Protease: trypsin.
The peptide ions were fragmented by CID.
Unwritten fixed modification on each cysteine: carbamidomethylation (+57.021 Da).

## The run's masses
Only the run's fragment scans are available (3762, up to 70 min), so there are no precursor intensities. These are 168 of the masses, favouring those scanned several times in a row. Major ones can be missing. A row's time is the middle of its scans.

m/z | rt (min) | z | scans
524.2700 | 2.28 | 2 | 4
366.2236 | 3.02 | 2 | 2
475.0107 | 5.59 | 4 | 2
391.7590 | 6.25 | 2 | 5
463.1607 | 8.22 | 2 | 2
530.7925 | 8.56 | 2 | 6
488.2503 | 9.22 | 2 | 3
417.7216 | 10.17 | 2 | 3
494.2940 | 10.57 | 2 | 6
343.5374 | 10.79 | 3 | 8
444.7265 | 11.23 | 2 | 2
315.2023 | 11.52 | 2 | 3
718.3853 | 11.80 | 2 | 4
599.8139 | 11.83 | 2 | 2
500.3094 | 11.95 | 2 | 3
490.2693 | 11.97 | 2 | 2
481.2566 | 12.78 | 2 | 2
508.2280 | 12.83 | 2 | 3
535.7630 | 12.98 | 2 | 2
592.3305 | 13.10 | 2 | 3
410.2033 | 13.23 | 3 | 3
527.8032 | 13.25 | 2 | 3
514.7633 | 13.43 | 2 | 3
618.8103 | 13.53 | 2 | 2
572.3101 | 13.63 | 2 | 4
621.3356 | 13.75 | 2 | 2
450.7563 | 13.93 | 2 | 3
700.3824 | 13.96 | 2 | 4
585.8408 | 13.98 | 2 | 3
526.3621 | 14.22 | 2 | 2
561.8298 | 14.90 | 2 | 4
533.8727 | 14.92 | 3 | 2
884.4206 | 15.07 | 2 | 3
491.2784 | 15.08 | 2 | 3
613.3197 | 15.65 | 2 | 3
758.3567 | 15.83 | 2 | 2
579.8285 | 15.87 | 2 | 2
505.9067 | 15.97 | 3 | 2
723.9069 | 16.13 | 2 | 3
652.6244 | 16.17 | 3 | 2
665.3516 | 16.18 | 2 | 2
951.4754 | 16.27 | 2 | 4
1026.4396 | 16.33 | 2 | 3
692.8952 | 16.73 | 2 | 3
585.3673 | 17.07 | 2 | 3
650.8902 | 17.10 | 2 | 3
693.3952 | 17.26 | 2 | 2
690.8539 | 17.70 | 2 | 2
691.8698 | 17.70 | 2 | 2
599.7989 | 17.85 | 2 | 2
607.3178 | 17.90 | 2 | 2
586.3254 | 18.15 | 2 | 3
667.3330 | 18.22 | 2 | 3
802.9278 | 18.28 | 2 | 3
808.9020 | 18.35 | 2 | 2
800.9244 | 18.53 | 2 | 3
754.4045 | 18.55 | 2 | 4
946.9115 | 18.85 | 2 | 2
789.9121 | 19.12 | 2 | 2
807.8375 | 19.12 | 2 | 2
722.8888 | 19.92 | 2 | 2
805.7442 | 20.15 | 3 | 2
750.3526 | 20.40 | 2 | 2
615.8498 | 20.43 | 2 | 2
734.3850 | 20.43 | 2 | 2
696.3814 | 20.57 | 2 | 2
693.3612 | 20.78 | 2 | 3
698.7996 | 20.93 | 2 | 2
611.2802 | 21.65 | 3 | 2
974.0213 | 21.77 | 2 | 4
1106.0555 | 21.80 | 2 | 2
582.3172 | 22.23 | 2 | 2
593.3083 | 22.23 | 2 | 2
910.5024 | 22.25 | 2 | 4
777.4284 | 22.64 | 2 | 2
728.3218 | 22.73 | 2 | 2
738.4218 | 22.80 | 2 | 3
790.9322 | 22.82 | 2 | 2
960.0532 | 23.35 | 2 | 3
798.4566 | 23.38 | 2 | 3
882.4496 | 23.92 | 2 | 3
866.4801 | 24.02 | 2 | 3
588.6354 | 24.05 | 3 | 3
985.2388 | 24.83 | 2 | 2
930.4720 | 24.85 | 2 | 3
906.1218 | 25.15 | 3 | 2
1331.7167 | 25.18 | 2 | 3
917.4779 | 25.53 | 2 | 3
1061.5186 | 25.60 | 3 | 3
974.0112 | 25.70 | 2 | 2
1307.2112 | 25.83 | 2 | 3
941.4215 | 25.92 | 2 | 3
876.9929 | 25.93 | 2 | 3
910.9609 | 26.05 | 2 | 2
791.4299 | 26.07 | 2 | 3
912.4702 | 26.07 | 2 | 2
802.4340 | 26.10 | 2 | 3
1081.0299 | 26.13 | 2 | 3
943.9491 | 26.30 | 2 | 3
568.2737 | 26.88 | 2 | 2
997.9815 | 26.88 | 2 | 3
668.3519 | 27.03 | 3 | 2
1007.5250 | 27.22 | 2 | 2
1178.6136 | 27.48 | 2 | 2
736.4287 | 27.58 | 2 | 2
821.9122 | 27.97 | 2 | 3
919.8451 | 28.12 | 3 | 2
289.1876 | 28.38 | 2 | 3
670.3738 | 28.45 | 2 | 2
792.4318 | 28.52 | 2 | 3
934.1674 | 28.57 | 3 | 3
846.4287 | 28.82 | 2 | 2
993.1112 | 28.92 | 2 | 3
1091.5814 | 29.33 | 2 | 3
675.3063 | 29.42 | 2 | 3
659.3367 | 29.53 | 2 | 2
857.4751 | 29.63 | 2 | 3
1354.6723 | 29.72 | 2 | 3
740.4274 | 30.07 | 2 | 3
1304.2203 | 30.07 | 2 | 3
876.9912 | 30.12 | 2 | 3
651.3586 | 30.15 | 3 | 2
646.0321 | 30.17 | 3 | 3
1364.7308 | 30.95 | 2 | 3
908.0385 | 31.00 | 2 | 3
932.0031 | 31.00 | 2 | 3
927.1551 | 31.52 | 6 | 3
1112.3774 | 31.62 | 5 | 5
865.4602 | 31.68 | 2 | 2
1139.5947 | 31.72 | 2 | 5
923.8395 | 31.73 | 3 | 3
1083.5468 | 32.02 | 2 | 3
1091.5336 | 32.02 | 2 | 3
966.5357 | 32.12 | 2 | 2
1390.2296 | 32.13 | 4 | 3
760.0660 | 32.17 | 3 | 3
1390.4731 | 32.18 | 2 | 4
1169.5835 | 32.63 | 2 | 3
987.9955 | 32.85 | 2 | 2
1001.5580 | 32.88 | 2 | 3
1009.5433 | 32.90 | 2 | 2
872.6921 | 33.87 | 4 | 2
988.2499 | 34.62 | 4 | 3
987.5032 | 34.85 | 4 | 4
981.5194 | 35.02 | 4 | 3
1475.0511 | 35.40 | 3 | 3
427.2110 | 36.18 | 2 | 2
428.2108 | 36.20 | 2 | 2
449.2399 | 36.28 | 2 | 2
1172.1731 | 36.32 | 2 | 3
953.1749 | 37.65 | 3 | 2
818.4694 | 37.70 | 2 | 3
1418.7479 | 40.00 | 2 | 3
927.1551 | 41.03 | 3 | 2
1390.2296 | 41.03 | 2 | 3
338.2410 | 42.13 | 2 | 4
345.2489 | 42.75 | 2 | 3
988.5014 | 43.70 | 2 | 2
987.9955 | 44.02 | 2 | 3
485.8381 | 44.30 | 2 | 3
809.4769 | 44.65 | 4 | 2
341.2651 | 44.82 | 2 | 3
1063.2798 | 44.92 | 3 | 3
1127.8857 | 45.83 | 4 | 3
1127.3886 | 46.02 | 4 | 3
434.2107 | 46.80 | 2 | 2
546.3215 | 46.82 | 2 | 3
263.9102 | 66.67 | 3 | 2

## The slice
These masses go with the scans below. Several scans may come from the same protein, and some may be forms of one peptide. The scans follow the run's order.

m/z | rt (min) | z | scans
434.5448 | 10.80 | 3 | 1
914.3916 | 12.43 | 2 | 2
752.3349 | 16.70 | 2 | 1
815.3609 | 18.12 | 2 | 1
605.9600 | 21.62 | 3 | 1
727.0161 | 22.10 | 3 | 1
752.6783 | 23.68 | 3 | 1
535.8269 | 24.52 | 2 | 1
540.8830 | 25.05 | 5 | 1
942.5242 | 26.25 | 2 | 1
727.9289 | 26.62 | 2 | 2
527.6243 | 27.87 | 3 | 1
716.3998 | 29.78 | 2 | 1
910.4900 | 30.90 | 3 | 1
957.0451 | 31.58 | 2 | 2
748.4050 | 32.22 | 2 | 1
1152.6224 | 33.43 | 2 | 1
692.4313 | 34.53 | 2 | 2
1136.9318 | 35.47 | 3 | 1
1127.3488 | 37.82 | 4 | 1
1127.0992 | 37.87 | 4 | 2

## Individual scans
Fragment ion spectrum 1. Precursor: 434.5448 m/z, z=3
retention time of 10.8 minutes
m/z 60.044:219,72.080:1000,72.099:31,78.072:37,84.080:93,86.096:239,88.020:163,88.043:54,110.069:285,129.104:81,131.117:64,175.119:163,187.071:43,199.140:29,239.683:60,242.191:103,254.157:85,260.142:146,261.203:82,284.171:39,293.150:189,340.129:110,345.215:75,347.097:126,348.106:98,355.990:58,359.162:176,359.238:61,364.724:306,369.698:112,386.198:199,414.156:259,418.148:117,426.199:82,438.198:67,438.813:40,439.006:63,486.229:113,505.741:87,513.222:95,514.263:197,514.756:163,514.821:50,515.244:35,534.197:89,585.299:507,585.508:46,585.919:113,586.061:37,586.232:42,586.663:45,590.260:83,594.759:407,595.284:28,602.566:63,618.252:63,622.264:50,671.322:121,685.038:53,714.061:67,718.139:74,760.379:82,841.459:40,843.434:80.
Rank 1: LCADASVVN[Deamidated]SHK (probable, 90%)
Ion assignments: 60.044 = imm(S) | 72.080 = imm(V) | 84.080 = imm(K-NH3) | 86.096 = imm(L/I) | 110.069 = imm(H) | 187.071 = AD internal | 284.171 = y2 | 293.150 = y5 2+ | 386.198 = y7 2+ | 486.229 = y4 | 505.741 = y10-H2O 2+ | 513.222 = b5-H2O | 514.756 = y10 2+ | 585.299 = y5 | 590.260 = a6 | 594.759 = y11 2+ | 618.252 = b6

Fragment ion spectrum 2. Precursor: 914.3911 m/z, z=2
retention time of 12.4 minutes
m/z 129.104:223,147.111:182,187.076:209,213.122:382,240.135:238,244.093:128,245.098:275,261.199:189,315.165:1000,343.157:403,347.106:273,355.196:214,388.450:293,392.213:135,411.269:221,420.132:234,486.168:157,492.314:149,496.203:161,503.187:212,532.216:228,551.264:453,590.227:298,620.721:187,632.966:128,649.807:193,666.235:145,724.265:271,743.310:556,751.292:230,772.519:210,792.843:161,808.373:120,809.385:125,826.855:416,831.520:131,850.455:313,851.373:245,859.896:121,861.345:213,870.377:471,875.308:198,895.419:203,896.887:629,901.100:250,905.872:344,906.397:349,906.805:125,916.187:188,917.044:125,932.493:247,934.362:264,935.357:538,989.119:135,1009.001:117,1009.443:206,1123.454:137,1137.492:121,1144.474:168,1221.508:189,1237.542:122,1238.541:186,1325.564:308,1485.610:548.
Rank 1: GEGVCSTQNSQQ[Deamidated]CMLK (uncertain, 60%) or GEGVCSTQNSQ[Deamidated]QCMLK (outside chance, 35%)
The peaks do not settle the modification site.
Protein: Acrosomal vesicle protein 1 (ACRV1, A0A3Q2I040)
Ion assignments for the first candidate: 129.104 = y1-H2O | 147.111 = y1 | 244.093 = b3 | 315.165 = a4 | 343.157 = b4 | 503.187 = b5 | 551.264 = y4 | 590.227 = b6 | 743.310 = y12 2+ | 792.843 = y13 2+ | 808.373 = y6 | 895.419 = y7 | 905.872 = parent-NH3 2+ | 1009.443 = y8 | 1137.492 = y9 | 1221.508 = y10-NH3 | 1238.541 = y10 | 1325.564 = y11 | 1485.610 = y12

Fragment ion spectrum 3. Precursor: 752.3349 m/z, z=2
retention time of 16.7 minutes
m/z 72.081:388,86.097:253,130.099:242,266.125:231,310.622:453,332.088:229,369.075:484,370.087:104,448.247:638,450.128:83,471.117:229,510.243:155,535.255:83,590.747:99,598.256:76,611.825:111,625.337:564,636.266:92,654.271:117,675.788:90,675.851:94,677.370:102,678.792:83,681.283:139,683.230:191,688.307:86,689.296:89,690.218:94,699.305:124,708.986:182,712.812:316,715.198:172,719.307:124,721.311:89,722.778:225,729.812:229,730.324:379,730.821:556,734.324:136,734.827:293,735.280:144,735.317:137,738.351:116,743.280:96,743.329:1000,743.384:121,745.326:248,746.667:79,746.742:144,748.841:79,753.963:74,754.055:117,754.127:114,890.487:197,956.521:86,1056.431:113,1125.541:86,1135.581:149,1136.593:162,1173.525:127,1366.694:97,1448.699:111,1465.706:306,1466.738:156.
Rank 1: no peptide assigned

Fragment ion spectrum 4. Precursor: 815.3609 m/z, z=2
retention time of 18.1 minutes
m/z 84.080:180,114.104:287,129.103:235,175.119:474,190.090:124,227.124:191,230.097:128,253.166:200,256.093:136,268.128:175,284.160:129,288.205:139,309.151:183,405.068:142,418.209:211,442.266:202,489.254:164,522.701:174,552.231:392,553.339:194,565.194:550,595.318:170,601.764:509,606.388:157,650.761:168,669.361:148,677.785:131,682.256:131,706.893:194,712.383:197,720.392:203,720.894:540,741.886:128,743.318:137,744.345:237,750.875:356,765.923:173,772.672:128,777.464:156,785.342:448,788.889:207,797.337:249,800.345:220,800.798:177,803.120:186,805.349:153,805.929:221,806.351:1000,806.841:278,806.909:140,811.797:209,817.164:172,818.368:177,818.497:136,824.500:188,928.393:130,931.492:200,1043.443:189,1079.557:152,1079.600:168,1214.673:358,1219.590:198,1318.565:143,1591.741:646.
Rank 1: GSAPDVPMQNYGSLR, carrying a potassium ion in place of a proton (+37.956 Da) at an undetermined site (outside chance, 25%)
Ion assignments: 175.119 = y1 | 288.205 = y2 | 565.194 = b6 | 595.318 = y5 | 650.761 = y11-NH3 2+ | 743.318 = y13 2+ | 806.351 = parent-H2O 2+ | 806.841 = parent-NH3 2+

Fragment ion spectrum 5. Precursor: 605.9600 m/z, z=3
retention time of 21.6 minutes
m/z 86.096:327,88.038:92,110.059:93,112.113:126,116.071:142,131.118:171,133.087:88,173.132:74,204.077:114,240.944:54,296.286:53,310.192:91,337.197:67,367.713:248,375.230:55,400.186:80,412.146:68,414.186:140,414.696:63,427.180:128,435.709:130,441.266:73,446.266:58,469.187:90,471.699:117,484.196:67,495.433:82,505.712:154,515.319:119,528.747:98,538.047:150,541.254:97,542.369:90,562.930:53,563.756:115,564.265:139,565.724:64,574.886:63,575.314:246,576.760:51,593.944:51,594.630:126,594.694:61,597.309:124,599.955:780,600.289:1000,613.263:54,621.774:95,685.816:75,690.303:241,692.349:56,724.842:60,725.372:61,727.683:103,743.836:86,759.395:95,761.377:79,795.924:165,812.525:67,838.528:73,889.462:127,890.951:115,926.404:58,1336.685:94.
Rank 1: EALQPIHDLADEAISR, carrying a calcium ion in place of two protons (+37.947 Da) at an undetermined site (probable, 90%)
Ion assignments: 86.096 = imm(L/I) | 88.038 = imm(D) | 375.230 = y3 | 414.186 = b7 2+ | 446.266 = y4 | 471.699 = b8 2+ | 563.756 = b10 2+ | 575.314 = y5 | 599.955 = parent-H2O 3+ | 600.289 = parent-NH3 3+ | 690.303 = b6 | 761.377 = y7 | 1336.685 = y12

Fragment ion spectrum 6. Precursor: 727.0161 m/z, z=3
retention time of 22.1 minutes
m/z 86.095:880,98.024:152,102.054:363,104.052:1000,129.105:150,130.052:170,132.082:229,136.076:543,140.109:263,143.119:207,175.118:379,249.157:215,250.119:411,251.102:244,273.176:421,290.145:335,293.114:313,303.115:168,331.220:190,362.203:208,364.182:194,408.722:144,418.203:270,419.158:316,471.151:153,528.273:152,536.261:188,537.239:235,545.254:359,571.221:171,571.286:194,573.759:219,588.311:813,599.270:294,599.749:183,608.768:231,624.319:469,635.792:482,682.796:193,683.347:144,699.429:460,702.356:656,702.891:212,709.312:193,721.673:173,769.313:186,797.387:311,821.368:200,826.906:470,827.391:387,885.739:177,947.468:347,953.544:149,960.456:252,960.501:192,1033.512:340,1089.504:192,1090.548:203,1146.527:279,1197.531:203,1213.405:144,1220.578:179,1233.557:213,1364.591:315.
Rank 1: RSYLYNYEGSMLNGLQDR (secure, 99%)
Ion assignments: 86.095 = imm(L/I) | 102.054 = imm(E) | 104.052 = imm(M) | 136.076 = imm(Y) | 175.118 = y1 | 251.102 = SY internal | 290.145 = y2 | 293.114 = YE internal | 418.203 = y3 | 545.254 = b8 2+ | 571.286 = y5-NH3 | 573.759 = b9 2+ | 588.311 = y5 | 608.768 = b10-NH3 2+ | 682.796 = b11 2+ | 683.347 = b5 | 702.356 = y6 | 797.387 = b6 | 821.368 = y14-H2O 2+ | 960.456 = b7 | 1033.512 = y9 | 1089.504 = b8 | 1090.548 = y10 | 1146.527 = b9 | 1233.557 = b10 | 1364.591 = b11

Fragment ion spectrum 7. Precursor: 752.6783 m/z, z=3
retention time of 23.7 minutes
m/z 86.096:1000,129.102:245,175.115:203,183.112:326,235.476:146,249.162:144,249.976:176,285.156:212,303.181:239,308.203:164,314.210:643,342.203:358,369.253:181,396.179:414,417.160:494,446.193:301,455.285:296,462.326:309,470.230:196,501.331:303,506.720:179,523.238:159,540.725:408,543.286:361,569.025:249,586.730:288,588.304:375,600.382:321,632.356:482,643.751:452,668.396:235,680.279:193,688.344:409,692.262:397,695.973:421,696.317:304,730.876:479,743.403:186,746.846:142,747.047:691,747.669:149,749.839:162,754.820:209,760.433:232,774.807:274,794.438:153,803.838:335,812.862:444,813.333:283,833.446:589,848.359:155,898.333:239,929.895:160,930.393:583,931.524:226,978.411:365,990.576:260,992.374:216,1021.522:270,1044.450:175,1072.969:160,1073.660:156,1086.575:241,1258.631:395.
Rank 1: IGNIYAPEDCPDLCVNIVR with a potassium ion in place of a proton (+37.956 Da); the site is not settled (uncertain, 40%)
Ion assignments: 86.096 = imm(L/I) | 285.156 = b3 | 543.286 = y9 2+ | 600.382 = y5 | 695.973 = y17 3+ | 803.838 = y13-H2O 2+ | 812.862 = y13 2+ | 848.359 = y14 2+ | 929.895 = y15 2+

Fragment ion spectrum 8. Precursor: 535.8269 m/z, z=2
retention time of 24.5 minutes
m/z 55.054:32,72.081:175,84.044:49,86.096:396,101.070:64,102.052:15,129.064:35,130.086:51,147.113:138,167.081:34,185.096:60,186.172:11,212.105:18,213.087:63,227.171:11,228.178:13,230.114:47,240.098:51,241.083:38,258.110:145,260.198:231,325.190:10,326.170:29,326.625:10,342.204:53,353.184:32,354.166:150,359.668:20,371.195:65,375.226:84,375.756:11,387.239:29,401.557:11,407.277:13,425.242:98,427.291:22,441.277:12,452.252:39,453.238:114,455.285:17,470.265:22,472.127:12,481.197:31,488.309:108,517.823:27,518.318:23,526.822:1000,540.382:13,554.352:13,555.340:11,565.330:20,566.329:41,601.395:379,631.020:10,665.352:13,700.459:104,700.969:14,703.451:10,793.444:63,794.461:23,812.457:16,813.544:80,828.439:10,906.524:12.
Rank 1: QELVLLDIK (secure, 99%)
Ion assignments: 72.081 = imm(V) | 84.044 = imm(E-H2O) | 86.096 = imm(L/I) | 101.070 = a1 | 130.086 = y1-NH3 | 147.113 = y1 | 230.114 = a2 | 240.098 = b2-H2O | 241.083 = b2-NH3 | 258.110 = b2 | 260.198 = y2 | 342.204 = ELV internal | 353.184 = b3-H2O | 354.166 = b3-NH3 | 371.195 = b3 | 375.226 = y3 | 407.277 = y7 2+ | 452.252 = b4-H2O | 453.238 = b4-NH3 | 455.285 = ELVL internal | 470.265 = b4 | 488.309 = y4 | 526.822 = parent-H2O 2+ | 601.395 = y5 | 700.459 = y6 | 793.444 = b7-H2O | 813.544 = y7

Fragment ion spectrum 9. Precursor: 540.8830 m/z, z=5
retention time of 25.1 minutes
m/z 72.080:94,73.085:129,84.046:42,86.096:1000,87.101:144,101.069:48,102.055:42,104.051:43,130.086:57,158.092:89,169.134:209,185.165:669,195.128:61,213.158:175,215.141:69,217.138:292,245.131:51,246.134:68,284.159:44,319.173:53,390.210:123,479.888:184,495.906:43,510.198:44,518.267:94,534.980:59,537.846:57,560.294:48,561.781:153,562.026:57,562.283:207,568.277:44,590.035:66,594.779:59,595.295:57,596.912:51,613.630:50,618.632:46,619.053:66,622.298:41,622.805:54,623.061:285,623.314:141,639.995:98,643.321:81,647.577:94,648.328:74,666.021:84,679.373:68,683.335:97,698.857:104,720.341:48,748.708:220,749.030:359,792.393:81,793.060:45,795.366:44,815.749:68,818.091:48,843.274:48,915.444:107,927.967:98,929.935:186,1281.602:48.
Rank 1: IVLMPVHTDADIDKIQLEIQAGSR plus a potassium ion in place of a proton (+37.956 Da), site not determined (uncertain, 40%)
Ion assignments: 72.080 = imm(V) | 84.046 = imm(E-H2O) | 86.096 = imm(L/I) | 102.055 = imm(E) | 104.051 = imm(M) | 158.092 = y1-NH3 | 185.165 = a2 | 213.158 = b2 | 319.173 = y3 | 390.210 = y4 | 518.267 = y5 | 679.373 = y12 2+ | 683.335 = y18 3+ | 748.708 = y20 3+ | 792.393 = y21 3+

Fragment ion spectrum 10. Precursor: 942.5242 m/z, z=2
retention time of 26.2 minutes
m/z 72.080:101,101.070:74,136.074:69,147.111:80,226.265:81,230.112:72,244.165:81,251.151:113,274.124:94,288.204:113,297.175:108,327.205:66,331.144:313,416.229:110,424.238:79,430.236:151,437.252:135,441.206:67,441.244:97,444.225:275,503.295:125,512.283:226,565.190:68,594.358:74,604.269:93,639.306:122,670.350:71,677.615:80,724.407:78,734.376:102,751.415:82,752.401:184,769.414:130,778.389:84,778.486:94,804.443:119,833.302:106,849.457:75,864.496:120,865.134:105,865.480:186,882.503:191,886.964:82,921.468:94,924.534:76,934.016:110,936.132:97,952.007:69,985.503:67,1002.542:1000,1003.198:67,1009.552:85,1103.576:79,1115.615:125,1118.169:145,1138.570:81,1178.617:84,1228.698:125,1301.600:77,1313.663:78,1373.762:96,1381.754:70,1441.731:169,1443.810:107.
Rank 1: VLNNAGSLIPTMAVSQLR (secure, 99%)
Ion assignments: 72.080 = imm(V) | 101.070 = imm(Q) | 288.204 = y2 | 327.205 = b3 | 441.244 = b4 | 503.295 = y4 | 512.283 = b5 | 639.306 = b7-NH3 | 751.415 = b8-H2O | 752.401 = b8-NH3 | 769.414 = b8 | 804.443 = y7 | 864.496 = b9-H2O | 865.480 = b9-NH3 | 882.503 = b9 | 934.016 = parent-NH3 2+ | 985.503 = y9-NH3 | 1002.542 = y9 | 1115.615 = y10 | 1228.698 = y11 | 1381.754 = b14 | 1443.810 = y14

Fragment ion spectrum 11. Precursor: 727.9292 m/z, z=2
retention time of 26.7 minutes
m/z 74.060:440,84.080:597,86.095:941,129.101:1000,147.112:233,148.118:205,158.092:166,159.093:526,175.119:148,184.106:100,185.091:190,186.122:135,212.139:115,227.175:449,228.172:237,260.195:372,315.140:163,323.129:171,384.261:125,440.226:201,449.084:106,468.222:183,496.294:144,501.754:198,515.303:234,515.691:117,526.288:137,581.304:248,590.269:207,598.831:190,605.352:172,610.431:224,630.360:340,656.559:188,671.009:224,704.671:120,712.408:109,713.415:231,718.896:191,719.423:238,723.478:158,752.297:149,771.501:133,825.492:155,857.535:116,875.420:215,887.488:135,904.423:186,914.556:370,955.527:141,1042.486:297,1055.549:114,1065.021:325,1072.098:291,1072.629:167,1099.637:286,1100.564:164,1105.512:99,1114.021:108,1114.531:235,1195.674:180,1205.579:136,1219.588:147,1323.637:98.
Rank 1: KVQWGIIPSWIK (secure, 99%)
Ion assignments: 84.080 = imm(K-NH3) | 86.095 = imm(L/I) | 129.101 = y1-H2O | 147.112 = y1 | 159.093 = imm(W) | 228.172 = b2 | 260.195 = y2 | 496.294 = b9-H2O 2+ | 515.303 = y4-H2O | 605.352 = y10-H2O 2+ | 630.360 = y5 | 712.408 = b6 | 719.423 = parent-NH3 2+ | 825.492 = b7 | 1099.637 = y9 | 1195.674 = b10

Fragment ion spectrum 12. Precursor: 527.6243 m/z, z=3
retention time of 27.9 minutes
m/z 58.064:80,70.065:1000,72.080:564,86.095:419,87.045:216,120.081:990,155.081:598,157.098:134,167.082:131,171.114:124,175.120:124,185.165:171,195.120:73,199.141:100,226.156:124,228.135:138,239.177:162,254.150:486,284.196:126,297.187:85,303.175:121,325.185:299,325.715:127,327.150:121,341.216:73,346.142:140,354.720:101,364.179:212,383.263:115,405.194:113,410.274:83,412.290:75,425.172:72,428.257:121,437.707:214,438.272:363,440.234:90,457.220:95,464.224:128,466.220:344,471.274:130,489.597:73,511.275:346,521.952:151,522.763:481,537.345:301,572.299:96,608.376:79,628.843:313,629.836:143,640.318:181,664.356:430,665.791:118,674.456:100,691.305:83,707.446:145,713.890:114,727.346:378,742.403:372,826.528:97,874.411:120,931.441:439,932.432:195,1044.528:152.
Rank 1: PGVALVLGFSEAHQR (secure, 99%)
Ion assignments: 70.065 = imm(P) | 72.080 = imm(V) | 86.095 = imm(L/I) | 120.081 = imm(F) | 155.081 = b2 | 157.098 = GV internal | 171.114 = VA internal | 175.120 = y1 | 226.156 = a3 | 228.135 = GVA internal | 254.150 = b3 | 284.196 = VAL internal | 303.175 = y2 | 325.185 = b4 | 341.216 = GVAL internal | 364.179 = y6 2+ | 383.263 = VALV internal | 410.274 = a5 | 437.707 = y7 2+ | 438.272 = b5 | 440.234 = y3 | 457.220 = y8-H2O 2+ | 466.220 = y8 2+ | 511.275 = y4 | 521.952 = parent-NH3 3+ | 522.763 = y9 2+ | 537.345 = b6 | 572.299 = y10 2+ | 628.843 = y11 2+ | 640.318 = y5 | 664.356 = y12 2+ | 707.446 = b8 | 713.890 = y13 2+ | 727.346 = y6 | 742.403 = y14 2+ | 874.411 = y7 | 931.441 = y8 | 1044.528 = y9

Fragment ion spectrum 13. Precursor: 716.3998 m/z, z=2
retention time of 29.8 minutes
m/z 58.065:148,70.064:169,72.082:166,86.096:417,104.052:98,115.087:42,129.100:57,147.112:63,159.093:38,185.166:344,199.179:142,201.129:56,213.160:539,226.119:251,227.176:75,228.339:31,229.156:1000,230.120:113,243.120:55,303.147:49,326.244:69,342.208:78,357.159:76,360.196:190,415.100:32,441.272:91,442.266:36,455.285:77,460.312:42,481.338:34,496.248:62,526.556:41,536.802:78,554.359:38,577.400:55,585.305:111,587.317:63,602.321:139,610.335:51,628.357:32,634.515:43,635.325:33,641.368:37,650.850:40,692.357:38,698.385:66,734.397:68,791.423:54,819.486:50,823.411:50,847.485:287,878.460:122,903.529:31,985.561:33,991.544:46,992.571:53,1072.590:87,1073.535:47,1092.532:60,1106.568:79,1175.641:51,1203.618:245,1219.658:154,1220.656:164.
Rank 1: YRFPAVLPQMPL (secure, 98%)
Ion assignments: 70.064 = imm(P) | 72.082 = imm(V) | 86.096 = imm(L/I) | 104.052 = imm(M) | 185.166 = VL-CO internal | 213.160 = VL internal | 226.119 = PQ internal | 229.156 = y2 | 303.147 = b2-NH3 | 357.159 = PQM internal | 360.196 = y3 | 536.802 = b9 2+ | 585.305 = y5 | 602.321 = b10 2+ | 635.325 = b5 | 650.850 = b11 2+ | 698.385 = y6 | 734.397 = b6 | 819.486 = a7 | 847.485 = b7 | 1072.590 = b9 | 1175.641 = a10 | 1203.618 = b10

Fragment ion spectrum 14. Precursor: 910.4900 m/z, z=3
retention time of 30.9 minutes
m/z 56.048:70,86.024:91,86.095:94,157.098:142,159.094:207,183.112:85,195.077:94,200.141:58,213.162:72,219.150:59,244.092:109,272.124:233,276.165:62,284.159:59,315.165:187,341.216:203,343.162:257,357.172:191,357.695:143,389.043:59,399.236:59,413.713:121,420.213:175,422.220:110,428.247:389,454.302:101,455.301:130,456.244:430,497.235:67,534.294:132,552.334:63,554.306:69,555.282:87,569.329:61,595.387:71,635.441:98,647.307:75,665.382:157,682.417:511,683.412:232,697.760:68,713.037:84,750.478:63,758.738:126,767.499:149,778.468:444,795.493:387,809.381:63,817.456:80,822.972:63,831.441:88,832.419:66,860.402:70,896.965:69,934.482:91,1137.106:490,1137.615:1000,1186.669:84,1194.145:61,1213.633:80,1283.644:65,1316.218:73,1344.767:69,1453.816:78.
Rank 1: VGDAIPSVVVFEGDPAN[Deamidated]KVNLAELFK (outside chance, 30%) or VGDAIPSVVVFEGDPANKVN[Deamidated]LAELFK (outside chance, 25%)
The peaks do not settle the modification site.
Protein: Peroxiredoxin-5 (A0A9L0TGT9), if the peptide is right
Ion assignments for the first candidate: 86.095 = imm(L/I) | 157.098 = b2 | 244.092 = GDA internal | 272.124 = b3 | 284.159 = PSV internal | 315.165 = a4 | 343.162 = b4 | 455.301 = KVNL internal | 456.244 = b5 | 817.456 = y7-NH3 | 896.965 = y16 2+ | 1137.615 = y21 2+ | 1194.145 = y22 2+ | 1213.633 = b12 | 1283.644 = b25-NH3 2+ | 1344.767 = y12

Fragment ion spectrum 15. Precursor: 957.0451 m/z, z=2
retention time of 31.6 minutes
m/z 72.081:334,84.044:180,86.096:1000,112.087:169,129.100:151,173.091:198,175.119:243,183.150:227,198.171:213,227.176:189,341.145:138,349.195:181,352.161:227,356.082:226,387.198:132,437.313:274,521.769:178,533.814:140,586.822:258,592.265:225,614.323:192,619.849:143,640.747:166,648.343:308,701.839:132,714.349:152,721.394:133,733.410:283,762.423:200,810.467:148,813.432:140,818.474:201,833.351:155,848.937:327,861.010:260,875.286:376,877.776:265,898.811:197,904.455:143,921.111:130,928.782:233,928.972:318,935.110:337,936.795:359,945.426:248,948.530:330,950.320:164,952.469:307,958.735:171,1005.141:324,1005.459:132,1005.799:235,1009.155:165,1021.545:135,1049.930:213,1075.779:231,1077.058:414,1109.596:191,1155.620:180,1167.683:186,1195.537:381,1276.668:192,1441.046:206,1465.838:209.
Rank 1: unknown

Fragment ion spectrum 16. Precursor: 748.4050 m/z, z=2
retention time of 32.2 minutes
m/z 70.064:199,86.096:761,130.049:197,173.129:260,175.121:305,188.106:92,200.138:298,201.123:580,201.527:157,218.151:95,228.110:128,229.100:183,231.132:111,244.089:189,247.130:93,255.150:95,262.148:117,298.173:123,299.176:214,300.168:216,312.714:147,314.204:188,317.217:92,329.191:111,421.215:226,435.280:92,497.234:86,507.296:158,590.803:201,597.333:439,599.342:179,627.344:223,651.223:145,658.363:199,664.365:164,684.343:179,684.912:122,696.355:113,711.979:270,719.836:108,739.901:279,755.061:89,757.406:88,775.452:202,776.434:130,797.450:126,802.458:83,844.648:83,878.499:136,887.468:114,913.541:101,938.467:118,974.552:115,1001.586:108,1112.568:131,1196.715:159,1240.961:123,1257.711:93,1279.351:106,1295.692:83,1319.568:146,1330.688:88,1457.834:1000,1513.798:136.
Rank 1: no peptide assigned

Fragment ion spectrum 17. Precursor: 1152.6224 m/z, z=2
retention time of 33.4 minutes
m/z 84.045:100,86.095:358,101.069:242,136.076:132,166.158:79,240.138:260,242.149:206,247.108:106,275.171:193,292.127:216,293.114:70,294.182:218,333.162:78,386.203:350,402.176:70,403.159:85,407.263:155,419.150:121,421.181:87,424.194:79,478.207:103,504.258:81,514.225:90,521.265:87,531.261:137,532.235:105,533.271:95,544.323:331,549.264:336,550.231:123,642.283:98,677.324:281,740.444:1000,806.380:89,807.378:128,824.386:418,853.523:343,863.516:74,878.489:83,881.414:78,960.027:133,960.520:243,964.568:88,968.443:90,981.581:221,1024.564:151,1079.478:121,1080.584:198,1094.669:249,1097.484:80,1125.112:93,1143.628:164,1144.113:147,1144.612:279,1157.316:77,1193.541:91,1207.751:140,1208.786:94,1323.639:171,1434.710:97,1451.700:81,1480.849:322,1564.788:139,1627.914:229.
Rank 1: GSLQYQFGSELLQLPVHLFK (secure, 99%)
Ion assignments: 84.045 = imm(E-H2O) | 86.095 = imm(L/I) | 101.069 = imm(Q) | 136.076 = imm(Y) | 240.138 = b3-H2O | 242.149 = LQ internal | 292.127 = QY internal | 294.182 = y2 | 386.203 = b4 | 407.263 = y3 | 521.265 = a5 | 531.261 = b5-H2O | 532.235 = b5-NH3 | 533.271 = LQYQ internal | 544.323 = y4 | 549.264 = b5 | 677.324 = b6 | 740.444 = y6 | 806.380 = b7-H2O | 807.378 = b7-NH3 | 824.386 = b7 | 853.523 = y7 | 878.489 = y15 2+ | 881.414 = b8 | 960.027 = y16 2+ | 960.520 = y16 2+ iso1 | 964.568 = y8-NH3 | 968.443 = b9 | 981.581 = y8 | 1079.478 = b10-H2O | 1080.584 = y18 2+ | 1094.669 = y9 | 1097.484 = b10 | 1143.628 = parent-H2O 2+ | 1144.113 = parent-NH3 2+ | 1144.612 = parent-NH3 2+ iso1 | 1193.541 = b11-NH3 | 1207.751 = y10 | 1323.639 = b12 | 1451.700 = b13 | 1480.849 = y13 | 1564.788 = b14 | 1627.914 = y14

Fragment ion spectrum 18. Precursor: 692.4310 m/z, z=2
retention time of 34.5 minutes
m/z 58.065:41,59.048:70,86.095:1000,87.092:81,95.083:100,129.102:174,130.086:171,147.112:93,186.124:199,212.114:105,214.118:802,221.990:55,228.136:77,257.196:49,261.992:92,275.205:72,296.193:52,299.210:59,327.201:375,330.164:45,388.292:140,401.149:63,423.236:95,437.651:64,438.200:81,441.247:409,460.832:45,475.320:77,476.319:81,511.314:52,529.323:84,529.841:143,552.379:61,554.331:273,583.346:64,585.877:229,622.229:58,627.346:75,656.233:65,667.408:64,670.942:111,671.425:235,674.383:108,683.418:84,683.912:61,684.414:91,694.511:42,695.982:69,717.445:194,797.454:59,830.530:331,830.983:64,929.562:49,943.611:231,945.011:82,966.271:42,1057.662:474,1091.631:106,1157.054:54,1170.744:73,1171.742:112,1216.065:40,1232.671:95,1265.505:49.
Rank 1: [Carbamyl]-GILNILELSLKK (probable, 90%)
Ion assignments: 86.095 = imm(L/I) | 129.102 = y1-H2O | 130.086 = y1-NH3 | 147.112 = y1 | 186.124 = a2 | 214.118 = b2 | 257.196 = y2-H2O | 275.205 = y2 | 299.210 = a3 | 327.201 = b3 | 330.164 = ELS internal | 388.292 = y3 | 423.236 = b4-H2O | 441.247 = b4 | 475.320 = y4 | 554.331 = b5 | 585.877 = y10 2+ | 667.408 = b6 | 683.418 = parent-H2O 2+ | 683.912 = parent-NH3 2+ | 684.414 = parent-NH3 2+ iso1 | 717.445 = y6 | 830.530 = y7 | 943.611 = y8 | 1057.662 = y9 | 1091.631 = b10-H2O | 1170.744 = y10

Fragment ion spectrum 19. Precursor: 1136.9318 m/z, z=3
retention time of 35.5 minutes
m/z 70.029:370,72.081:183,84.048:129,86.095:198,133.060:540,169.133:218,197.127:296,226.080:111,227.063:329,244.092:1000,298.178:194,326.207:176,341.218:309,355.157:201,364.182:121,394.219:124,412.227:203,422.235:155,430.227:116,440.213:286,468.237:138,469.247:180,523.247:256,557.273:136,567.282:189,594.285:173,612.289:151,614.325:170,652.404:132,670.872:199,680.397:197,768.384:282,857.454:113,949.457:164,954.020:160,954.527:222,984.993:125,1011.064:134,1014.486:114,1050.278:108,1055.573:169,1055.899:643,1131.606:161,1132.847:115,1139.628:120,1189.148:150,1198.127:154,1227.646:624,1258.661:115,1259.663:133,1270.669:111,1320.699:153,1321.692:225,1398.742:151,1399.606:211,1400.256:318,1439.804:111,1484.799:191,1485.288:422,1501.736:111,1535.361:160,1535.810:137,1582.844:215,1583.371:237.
Rank 1: DQPVTAGVTYVEQIPEQIVIPFTDHIAWLK via the M+1 peak (uncertain, 60%) or DQPVTAGVTYVEQIPEQ[Deamidated]IVIPFTDHIAWLK (outside chance, 20%) or DQPVTAGVTYVEQ[Deamidated]IPEQIVIPFTDHIAWLK (outside chance, 5%)
Protein: Calcium-binding tyrosine phosphorylation-regulated protein (CABYR, A0A3Q2H8I8)
Ion assignments for the first candidate: 72.081 = imm(V) | 86.095 = imm(L/I) | 226.080 = b2-H2O | 227.063 = b2-NH3 | 244.092 = b2 | 341.218 = QIV internal | 355.157 = PEQ internal | 364.182 = VTY internal | 440.213 = b4 | 523.247 = b5-H2O | 594.285 = b6-H2O | 612.289 = b6 | 614.325 = y10 2+ | 670.872 = y11 2+ | 680.397 = PEQIVI internal | 768.384 = b8 | 954.020 = y16 2+ | 954.527 = y16 2+ iso1 | 1014.486 = b10-H2O | 1055.573 = y28 3+ | 1055.899 = y28 3+ iso1 | 1227.646 = y10 | 1320.699 = y22 2+ | 1398.742 = y24 2+ | 1439.804 = y12 | 1484.799 = y26 2+ | 1485.288 = y26 2+ iso1 | 1501.736 = b14 | 1582.844 = y28 2+

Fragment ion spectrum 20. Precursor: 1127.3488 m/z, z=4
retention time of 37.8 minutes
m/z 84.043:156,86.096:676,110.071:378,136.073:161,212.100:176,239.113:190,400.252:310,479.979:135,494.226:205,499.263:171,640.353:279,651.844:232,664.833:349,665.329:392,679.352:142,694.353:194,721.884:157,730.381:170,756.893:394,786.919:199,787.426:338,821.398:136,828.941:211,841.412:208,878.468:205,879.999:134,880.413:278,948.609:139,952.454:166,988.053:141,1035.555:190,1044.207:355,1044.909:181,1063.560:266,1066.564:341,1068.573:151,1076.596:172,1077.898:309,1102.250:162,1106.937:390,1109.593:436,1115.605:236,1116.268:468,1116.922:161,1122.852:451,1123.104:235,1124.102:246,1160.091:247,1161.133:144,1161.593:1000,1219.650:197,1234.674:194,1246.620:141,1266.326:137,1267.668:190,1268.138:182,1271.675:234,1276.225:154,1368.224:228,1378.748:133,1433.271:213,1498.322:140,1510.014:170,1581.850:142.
Rank 1: IRNDDLNYIQTLLTVSLTLHLLQADEHTLPIAADLMTSSR via the M+1 peak (favoured, 65%) or IRNDDLNYIQ[Deamidated]TLLTVSLTLHLLQADEHTLPIAADLMTSSR (outside chance, 15%)
The 1 Da shift has two readings: isotope or deamidation.
Ion assignments for the first candidate: 86.096 = imm(L/I) | 110.071 = imm(H) | 136.073 = imm(Y) | 239.113 = HT internal | 494.226 = b8-NH3 2+ | 499.263 = b4 | 664.833 = b11-H2O 2+ | 665.329 = b11-NH3 2+ | 679.352 = y13-H2O 2+ | 694.353 = y6 | 730.381 = b12 2+ | 756.893 = y14 2+ | 786.919 = b13 2+ | 787.426 = b13 2+ iso1 | 828.941 = b14-NH3 2+ | 841.412 = b7 | 878.468 = b15-NH3 2+ | 880.413 = y8 | 1044.207 = b27 3+ | 1077.898 = b28 3+ | 1115.605 = b29 3+ | 1122.852 = parent-NH3 4+ | 1123.104 = parent-NH3 4+ iso1 | 1160.091 = y21 2+ | 1161.593 = y11

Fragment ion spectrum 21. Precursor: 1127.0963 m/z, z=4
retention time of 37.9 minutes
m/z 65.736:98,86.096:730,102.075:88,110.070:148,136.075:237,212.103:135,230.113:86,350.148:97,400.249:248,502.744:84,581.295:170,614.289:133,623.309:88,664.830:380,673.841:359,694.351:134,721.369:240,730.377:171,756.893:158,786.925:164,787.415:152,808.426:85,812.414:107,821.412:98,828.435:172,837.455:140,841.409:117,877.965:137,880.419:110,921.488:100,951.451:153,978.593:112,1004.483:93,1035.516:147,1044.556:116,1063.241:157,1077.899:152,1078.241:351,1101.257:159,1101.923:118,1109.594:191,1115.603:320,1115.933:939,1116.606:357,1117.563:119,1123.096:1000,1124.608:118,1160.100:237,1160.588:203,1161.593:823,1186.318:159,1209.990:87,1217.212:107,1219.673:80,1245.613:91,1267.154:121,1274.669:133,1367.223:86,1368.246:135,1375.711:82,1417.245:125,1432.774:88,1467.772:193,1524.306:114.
Rank 1: IRNDDLNYIQTLLTVSLTLHLLQADEHTLPIAADLMTSSR (secure, 99%)
Ion assignments: 86.096 = imm(L/I) | 110.070 = imm(H) | 136.075 = imm(Y) | 212.103 = QT-H2O internal | 230.113 = QT internal | 502.744 = b8 2+ | 581.295 = y11 2+ | 614.289 = b5 | 623.309 = b10 2+ | 664.830 = b11-H2O 2+ | 673.841 = b11 2+ | 694.351 = y6 | 721.369 = b12-H2O 2+ | 730.377 = b12 2+ | 756.893 = y14 2+ | 786.925 = b13 2+ | 812.414 = y15-H2O 2+ | 821.412 = y15 2+ | 828.435 = b14-H2O 2+ | 837.455 = b14 2+ | 841.409 = b7 | 877.965 = b15-H2O 2+ | 880.419 = y8 | 921.488 = b16-H2O 2+ | 951.451 = y9 | 1004.483 = b8 | 1077.899 = b28 3+ | 1078.241 = b28 3+ iso1 | 1115.603 = b29 3+ | 1115.933 = b29 3+ iso1 | 1117.563 = b9 | 1160.100 = y21 2+ | 1161.593 = y11 | 1245.613 = b10 | 1267.154 = y23 2+ | 1274.669 = y12 | 1367.223 = y25 2+ | 1375.711 = y13 | 1432.774 = b25 2+

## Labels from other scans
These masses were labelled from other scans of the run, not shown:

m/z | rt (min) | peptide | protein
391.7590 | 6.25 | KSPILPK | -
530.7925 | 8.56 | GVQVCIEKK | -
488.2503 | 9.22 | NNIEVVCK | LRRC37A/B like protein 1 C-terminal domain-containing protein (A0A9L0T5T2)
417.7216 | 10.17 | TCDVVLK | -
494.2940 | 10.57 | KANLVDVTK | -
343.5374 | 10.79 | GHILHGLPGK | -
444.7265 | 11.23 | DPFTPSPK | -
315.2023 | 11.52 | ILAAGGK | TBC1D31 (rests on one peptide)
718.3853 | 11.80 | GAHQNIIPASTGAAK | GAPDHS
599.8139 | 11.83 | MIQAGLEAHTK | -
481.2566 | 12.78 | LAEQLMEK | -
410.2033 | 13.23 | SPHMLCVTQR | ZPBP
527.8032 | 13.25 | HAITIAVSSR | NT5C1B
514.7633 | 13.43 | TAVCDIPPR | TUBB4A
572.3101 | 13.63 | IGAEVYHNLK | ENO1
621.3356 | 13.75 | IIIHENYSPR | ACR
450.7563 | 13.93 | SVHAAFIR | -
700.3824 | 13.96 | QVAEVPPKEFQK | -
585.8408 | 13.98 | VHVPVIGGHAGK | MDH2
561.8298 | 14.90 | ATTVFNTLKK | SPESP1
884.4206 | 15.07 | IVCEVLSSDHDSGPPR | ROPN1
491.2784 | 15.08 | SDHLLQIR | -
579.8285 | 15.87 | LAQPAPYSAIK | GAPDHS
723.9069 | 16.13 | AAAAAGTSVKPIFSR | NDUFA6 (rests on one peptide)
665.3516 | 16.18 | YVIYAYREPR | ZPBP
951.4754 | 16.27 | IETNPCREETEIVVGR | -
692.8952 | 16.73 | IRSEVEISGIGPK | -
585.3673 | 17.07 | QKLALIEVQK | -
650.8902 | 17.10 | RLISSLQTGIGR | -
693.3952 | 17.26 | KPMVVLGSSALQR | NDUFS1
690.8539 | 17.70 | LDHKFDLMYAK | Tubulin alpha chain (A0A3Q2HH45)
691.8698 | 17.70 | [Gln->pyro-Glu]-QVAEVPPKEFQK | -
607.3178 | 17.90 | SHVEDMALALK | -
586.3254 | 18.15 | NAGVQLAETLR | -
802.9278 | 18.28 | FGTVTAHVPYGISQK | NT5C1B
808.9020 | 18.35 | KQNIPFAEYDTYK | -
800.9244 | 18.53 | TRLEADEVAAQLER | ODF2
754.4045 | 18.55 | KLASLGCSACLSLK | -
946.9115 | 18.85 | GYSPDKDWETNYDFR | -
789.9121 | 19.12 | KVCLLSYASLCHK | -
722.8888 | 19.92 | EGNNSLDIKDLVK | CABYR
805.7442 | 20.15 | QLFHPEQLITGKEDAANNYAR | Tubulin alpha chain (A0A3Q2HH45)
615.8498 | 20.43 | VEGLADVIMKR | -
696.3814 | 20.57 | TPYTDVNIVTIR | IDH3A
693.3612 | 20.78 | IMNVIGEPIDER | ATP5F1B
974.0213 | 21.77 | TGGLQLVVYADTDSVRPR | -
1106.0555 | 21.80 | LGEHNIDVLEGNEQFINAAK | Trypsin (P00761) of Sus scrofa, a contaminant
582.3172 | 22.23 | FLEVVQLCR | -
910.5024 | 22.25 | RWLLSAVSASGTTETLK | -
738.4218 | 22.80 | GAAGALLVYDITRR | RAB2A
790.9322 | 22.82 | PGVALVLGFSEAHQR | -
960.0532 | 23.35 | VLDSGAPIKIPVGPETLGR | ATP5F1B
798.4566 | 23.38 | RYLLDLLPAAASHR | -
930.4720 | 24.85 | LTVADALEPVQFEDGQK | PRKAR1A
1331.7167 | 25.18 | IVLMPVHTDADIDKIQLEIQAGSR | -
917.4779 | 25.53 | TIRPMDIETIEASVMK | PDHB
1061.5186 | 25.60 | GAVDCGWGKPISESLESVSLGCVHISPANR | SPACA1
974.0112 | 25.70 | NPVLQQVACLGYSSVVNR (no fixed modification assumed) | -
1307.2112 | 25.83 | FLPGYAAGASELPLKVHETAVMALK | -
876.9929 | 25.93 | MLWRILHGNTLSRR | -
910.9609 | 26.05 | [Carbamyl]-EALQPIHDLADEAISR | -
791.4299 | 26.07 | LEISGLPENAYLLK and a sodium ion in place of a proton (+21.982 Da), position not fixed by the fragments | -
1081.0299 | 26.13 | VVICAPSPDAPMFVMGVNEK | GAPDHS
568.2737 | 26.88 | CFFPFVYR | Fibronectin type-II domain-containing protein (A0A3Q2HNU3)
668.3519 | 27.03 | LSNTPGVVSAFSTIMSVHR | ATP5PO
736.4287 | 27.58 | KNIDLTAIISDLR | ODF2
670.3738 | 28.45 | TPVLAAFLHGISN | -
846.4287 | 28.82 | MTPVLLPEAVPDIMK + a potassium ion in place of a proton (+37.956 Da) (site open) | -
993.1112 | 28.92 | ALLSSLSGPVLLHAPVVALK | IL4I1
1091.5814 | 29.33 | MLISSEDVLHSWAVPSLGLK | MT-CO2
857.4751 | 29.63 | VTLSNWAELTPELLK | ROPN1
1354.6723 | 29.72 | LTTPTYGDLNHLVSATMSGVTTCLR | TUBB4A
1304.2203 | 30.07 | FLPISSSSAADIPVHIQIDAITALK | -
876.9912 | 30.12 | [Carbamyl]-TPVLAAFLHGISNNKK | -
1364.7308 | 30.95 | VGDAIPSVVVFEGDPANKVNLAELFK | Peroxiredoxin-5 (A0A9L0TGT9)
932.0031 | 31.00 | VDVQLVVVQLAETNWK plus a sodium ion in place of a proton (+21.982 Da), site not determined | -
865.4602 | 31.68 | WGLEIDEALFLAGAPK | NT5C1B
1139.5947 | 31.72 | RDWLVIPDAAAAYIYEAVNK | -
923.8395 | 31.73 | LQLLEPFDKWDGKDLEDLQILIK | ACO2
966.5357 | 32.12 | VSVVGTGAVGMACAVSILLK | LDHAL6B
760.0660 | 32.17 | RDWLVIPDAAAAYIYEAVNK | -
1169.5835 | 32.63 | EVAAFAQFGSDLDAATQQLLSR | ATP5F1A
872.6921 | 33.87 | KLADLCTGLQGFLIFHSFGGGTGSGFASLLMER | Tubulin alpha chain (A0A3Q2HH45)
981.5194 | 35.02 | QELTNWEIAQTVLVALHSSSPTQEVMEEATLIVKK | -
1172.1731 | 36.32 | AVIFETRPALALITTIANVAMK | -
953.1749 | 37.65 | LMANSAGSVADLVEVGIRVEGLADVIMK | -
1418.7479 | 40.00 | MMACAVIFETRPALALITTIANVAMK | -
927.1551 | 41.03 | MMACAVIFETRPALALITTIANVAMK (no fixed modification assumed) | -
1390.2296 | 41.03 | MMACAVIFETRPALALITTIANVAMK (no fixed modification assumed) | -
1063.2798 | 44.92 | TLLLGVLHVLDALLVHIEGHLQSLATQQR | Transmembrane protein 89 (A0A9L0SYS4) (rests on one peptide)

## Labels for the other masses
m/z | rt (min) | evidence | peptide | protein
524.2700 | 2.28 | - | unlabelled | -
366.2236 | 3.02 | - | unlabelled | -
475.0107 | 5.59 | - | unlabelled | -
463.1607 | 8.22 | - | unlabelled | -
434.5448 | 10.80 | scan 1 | LCADASVVN[Deamidated]SHK | -
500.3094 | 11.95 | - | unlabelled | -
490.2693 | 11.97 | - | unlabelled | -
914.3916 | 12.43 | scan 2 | GEGVCSTQNSQQ[Deamidated]CMLK (site uncertain) | ACRV1
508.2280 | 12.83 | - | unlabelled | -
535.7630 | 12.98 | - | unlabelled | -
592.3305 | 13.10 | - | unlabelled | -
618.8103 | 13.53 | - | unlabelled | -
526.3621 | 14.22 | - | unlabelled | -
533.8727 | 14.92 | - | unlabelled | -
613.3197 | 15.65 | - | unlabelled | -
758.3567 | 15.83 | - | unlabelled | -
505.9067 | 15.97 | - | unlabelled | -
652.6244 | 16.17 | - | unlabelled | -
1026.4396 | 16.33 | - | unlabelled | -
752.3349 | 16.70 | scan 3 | unlabelled | -
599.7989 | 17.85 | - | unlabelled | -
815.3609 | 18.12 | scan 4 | GSAPDVPMQNYGSLR with a potassium ion in place of a proton (+37.956 Da) (unlocalised) (only a guess) | -
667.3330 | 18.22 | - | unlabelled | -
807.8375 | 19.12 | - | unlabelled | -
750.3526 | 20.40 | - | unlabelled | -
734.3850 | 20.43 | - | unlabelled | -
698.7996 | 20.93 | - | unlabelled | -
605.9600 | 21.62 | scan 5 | EALQPIHDLADEAISR + a calcium ion in place of two protons (+37.947 Da) (site open) | -
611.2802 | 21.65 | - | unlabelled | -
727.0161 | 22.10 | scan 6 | RSYLYNYEGSMLNGLQDR | -
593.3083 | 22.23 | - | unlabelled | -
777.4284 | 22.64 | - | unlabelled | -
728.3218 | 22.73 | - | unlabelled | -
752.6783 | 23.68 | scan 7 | IGNIYAPEDCPDLCVNIVR plus a potassium ion in place of a proton (+37.956 Da), site not determined (only a guess) | -
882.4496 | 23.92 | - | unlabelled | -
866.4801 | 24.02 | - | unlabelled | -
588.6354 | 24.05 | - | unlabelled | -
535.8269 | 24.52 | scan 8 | QELVLLDIK | -
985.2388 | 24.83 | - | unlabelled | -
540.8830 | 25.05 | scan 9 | IVLMPVHTDADIDKIQLEIQAGSR with a potassium ion in place of a proton (+37.956 Da); the site is not settled (only a guess) | -
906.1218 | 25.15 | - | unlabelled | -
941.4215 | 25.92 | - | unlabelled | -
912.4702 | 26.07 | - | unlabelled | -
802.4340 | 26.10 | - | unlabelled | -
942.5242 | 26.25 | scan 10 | VLNNAGSLIPTMAVSQLR | -
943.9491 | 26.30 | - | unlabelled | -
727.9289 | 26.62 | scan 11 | KVQWGIIPSWIK | -
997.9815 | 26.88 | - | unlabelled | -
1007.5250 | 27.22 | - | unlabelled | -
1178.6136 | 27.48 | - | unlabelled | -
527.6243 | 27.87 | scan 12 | PGVALVLGFSEAHQR | -
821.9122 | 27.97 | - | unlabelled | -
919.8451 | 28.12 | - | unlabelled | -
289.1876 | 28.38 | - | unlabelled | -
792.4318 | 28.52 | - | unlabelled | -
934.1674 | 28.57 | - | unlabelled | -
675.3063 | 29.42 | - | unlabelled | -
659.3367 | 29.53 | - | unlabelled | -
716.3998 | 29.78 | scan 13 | YRFPAVLPQMPL | -
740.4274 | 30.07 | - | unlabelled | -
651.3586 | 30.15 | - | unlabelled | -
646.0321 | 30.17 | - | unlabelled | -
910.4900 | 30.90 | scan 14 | VGDAIPSVVVFEGDPAN[Deamidated]KVNLAELFK (only a guess) | Peroxiredoxin-5 (A0A9L0TGT9), if the peptide is right
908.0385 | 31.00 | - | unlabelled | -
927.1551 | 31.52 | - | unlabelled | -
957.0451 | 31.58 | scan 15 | unlabelled | -
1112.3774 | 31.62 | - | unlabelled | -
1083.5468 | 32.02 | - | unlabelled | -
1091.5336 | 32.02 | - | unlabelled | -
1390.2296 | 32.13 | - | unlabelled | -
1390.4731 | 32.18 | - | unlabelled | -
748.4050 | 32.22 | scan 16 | unlabelled | -
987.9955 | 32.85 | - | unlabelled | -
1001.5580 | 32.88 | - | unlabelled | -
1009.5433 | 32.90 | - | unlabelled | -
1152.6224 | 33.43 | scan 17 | GSLQYQFGSELLQLPVHLFK | -
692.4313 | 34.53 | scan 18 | [Carbamyl]-GILNILELSLKK | -
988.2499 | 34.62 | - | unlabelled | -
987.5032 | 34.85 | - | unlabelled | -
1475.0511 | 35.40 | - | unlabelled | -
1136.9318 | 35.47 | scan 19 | DQPVTAGVTYVEQIPEQIVIPFTDHIAWLK via the M+1 peak (modification uncertain) | CABYR
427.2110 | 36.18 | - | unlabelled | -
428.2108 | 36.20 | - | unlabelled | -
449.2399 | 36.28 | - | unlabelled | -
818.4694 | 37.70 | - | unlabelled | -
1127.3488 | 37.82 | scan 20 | IRNDDLNYIQTLLTVSLTLHLLQADEHTLPIAADLMTSSR via the M+1 peak (uncertain) | -
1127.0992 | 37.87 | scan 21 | IRNDDLNYIQTLLTVSLTLHLLQADEHTLPIAADLMTSSR | -
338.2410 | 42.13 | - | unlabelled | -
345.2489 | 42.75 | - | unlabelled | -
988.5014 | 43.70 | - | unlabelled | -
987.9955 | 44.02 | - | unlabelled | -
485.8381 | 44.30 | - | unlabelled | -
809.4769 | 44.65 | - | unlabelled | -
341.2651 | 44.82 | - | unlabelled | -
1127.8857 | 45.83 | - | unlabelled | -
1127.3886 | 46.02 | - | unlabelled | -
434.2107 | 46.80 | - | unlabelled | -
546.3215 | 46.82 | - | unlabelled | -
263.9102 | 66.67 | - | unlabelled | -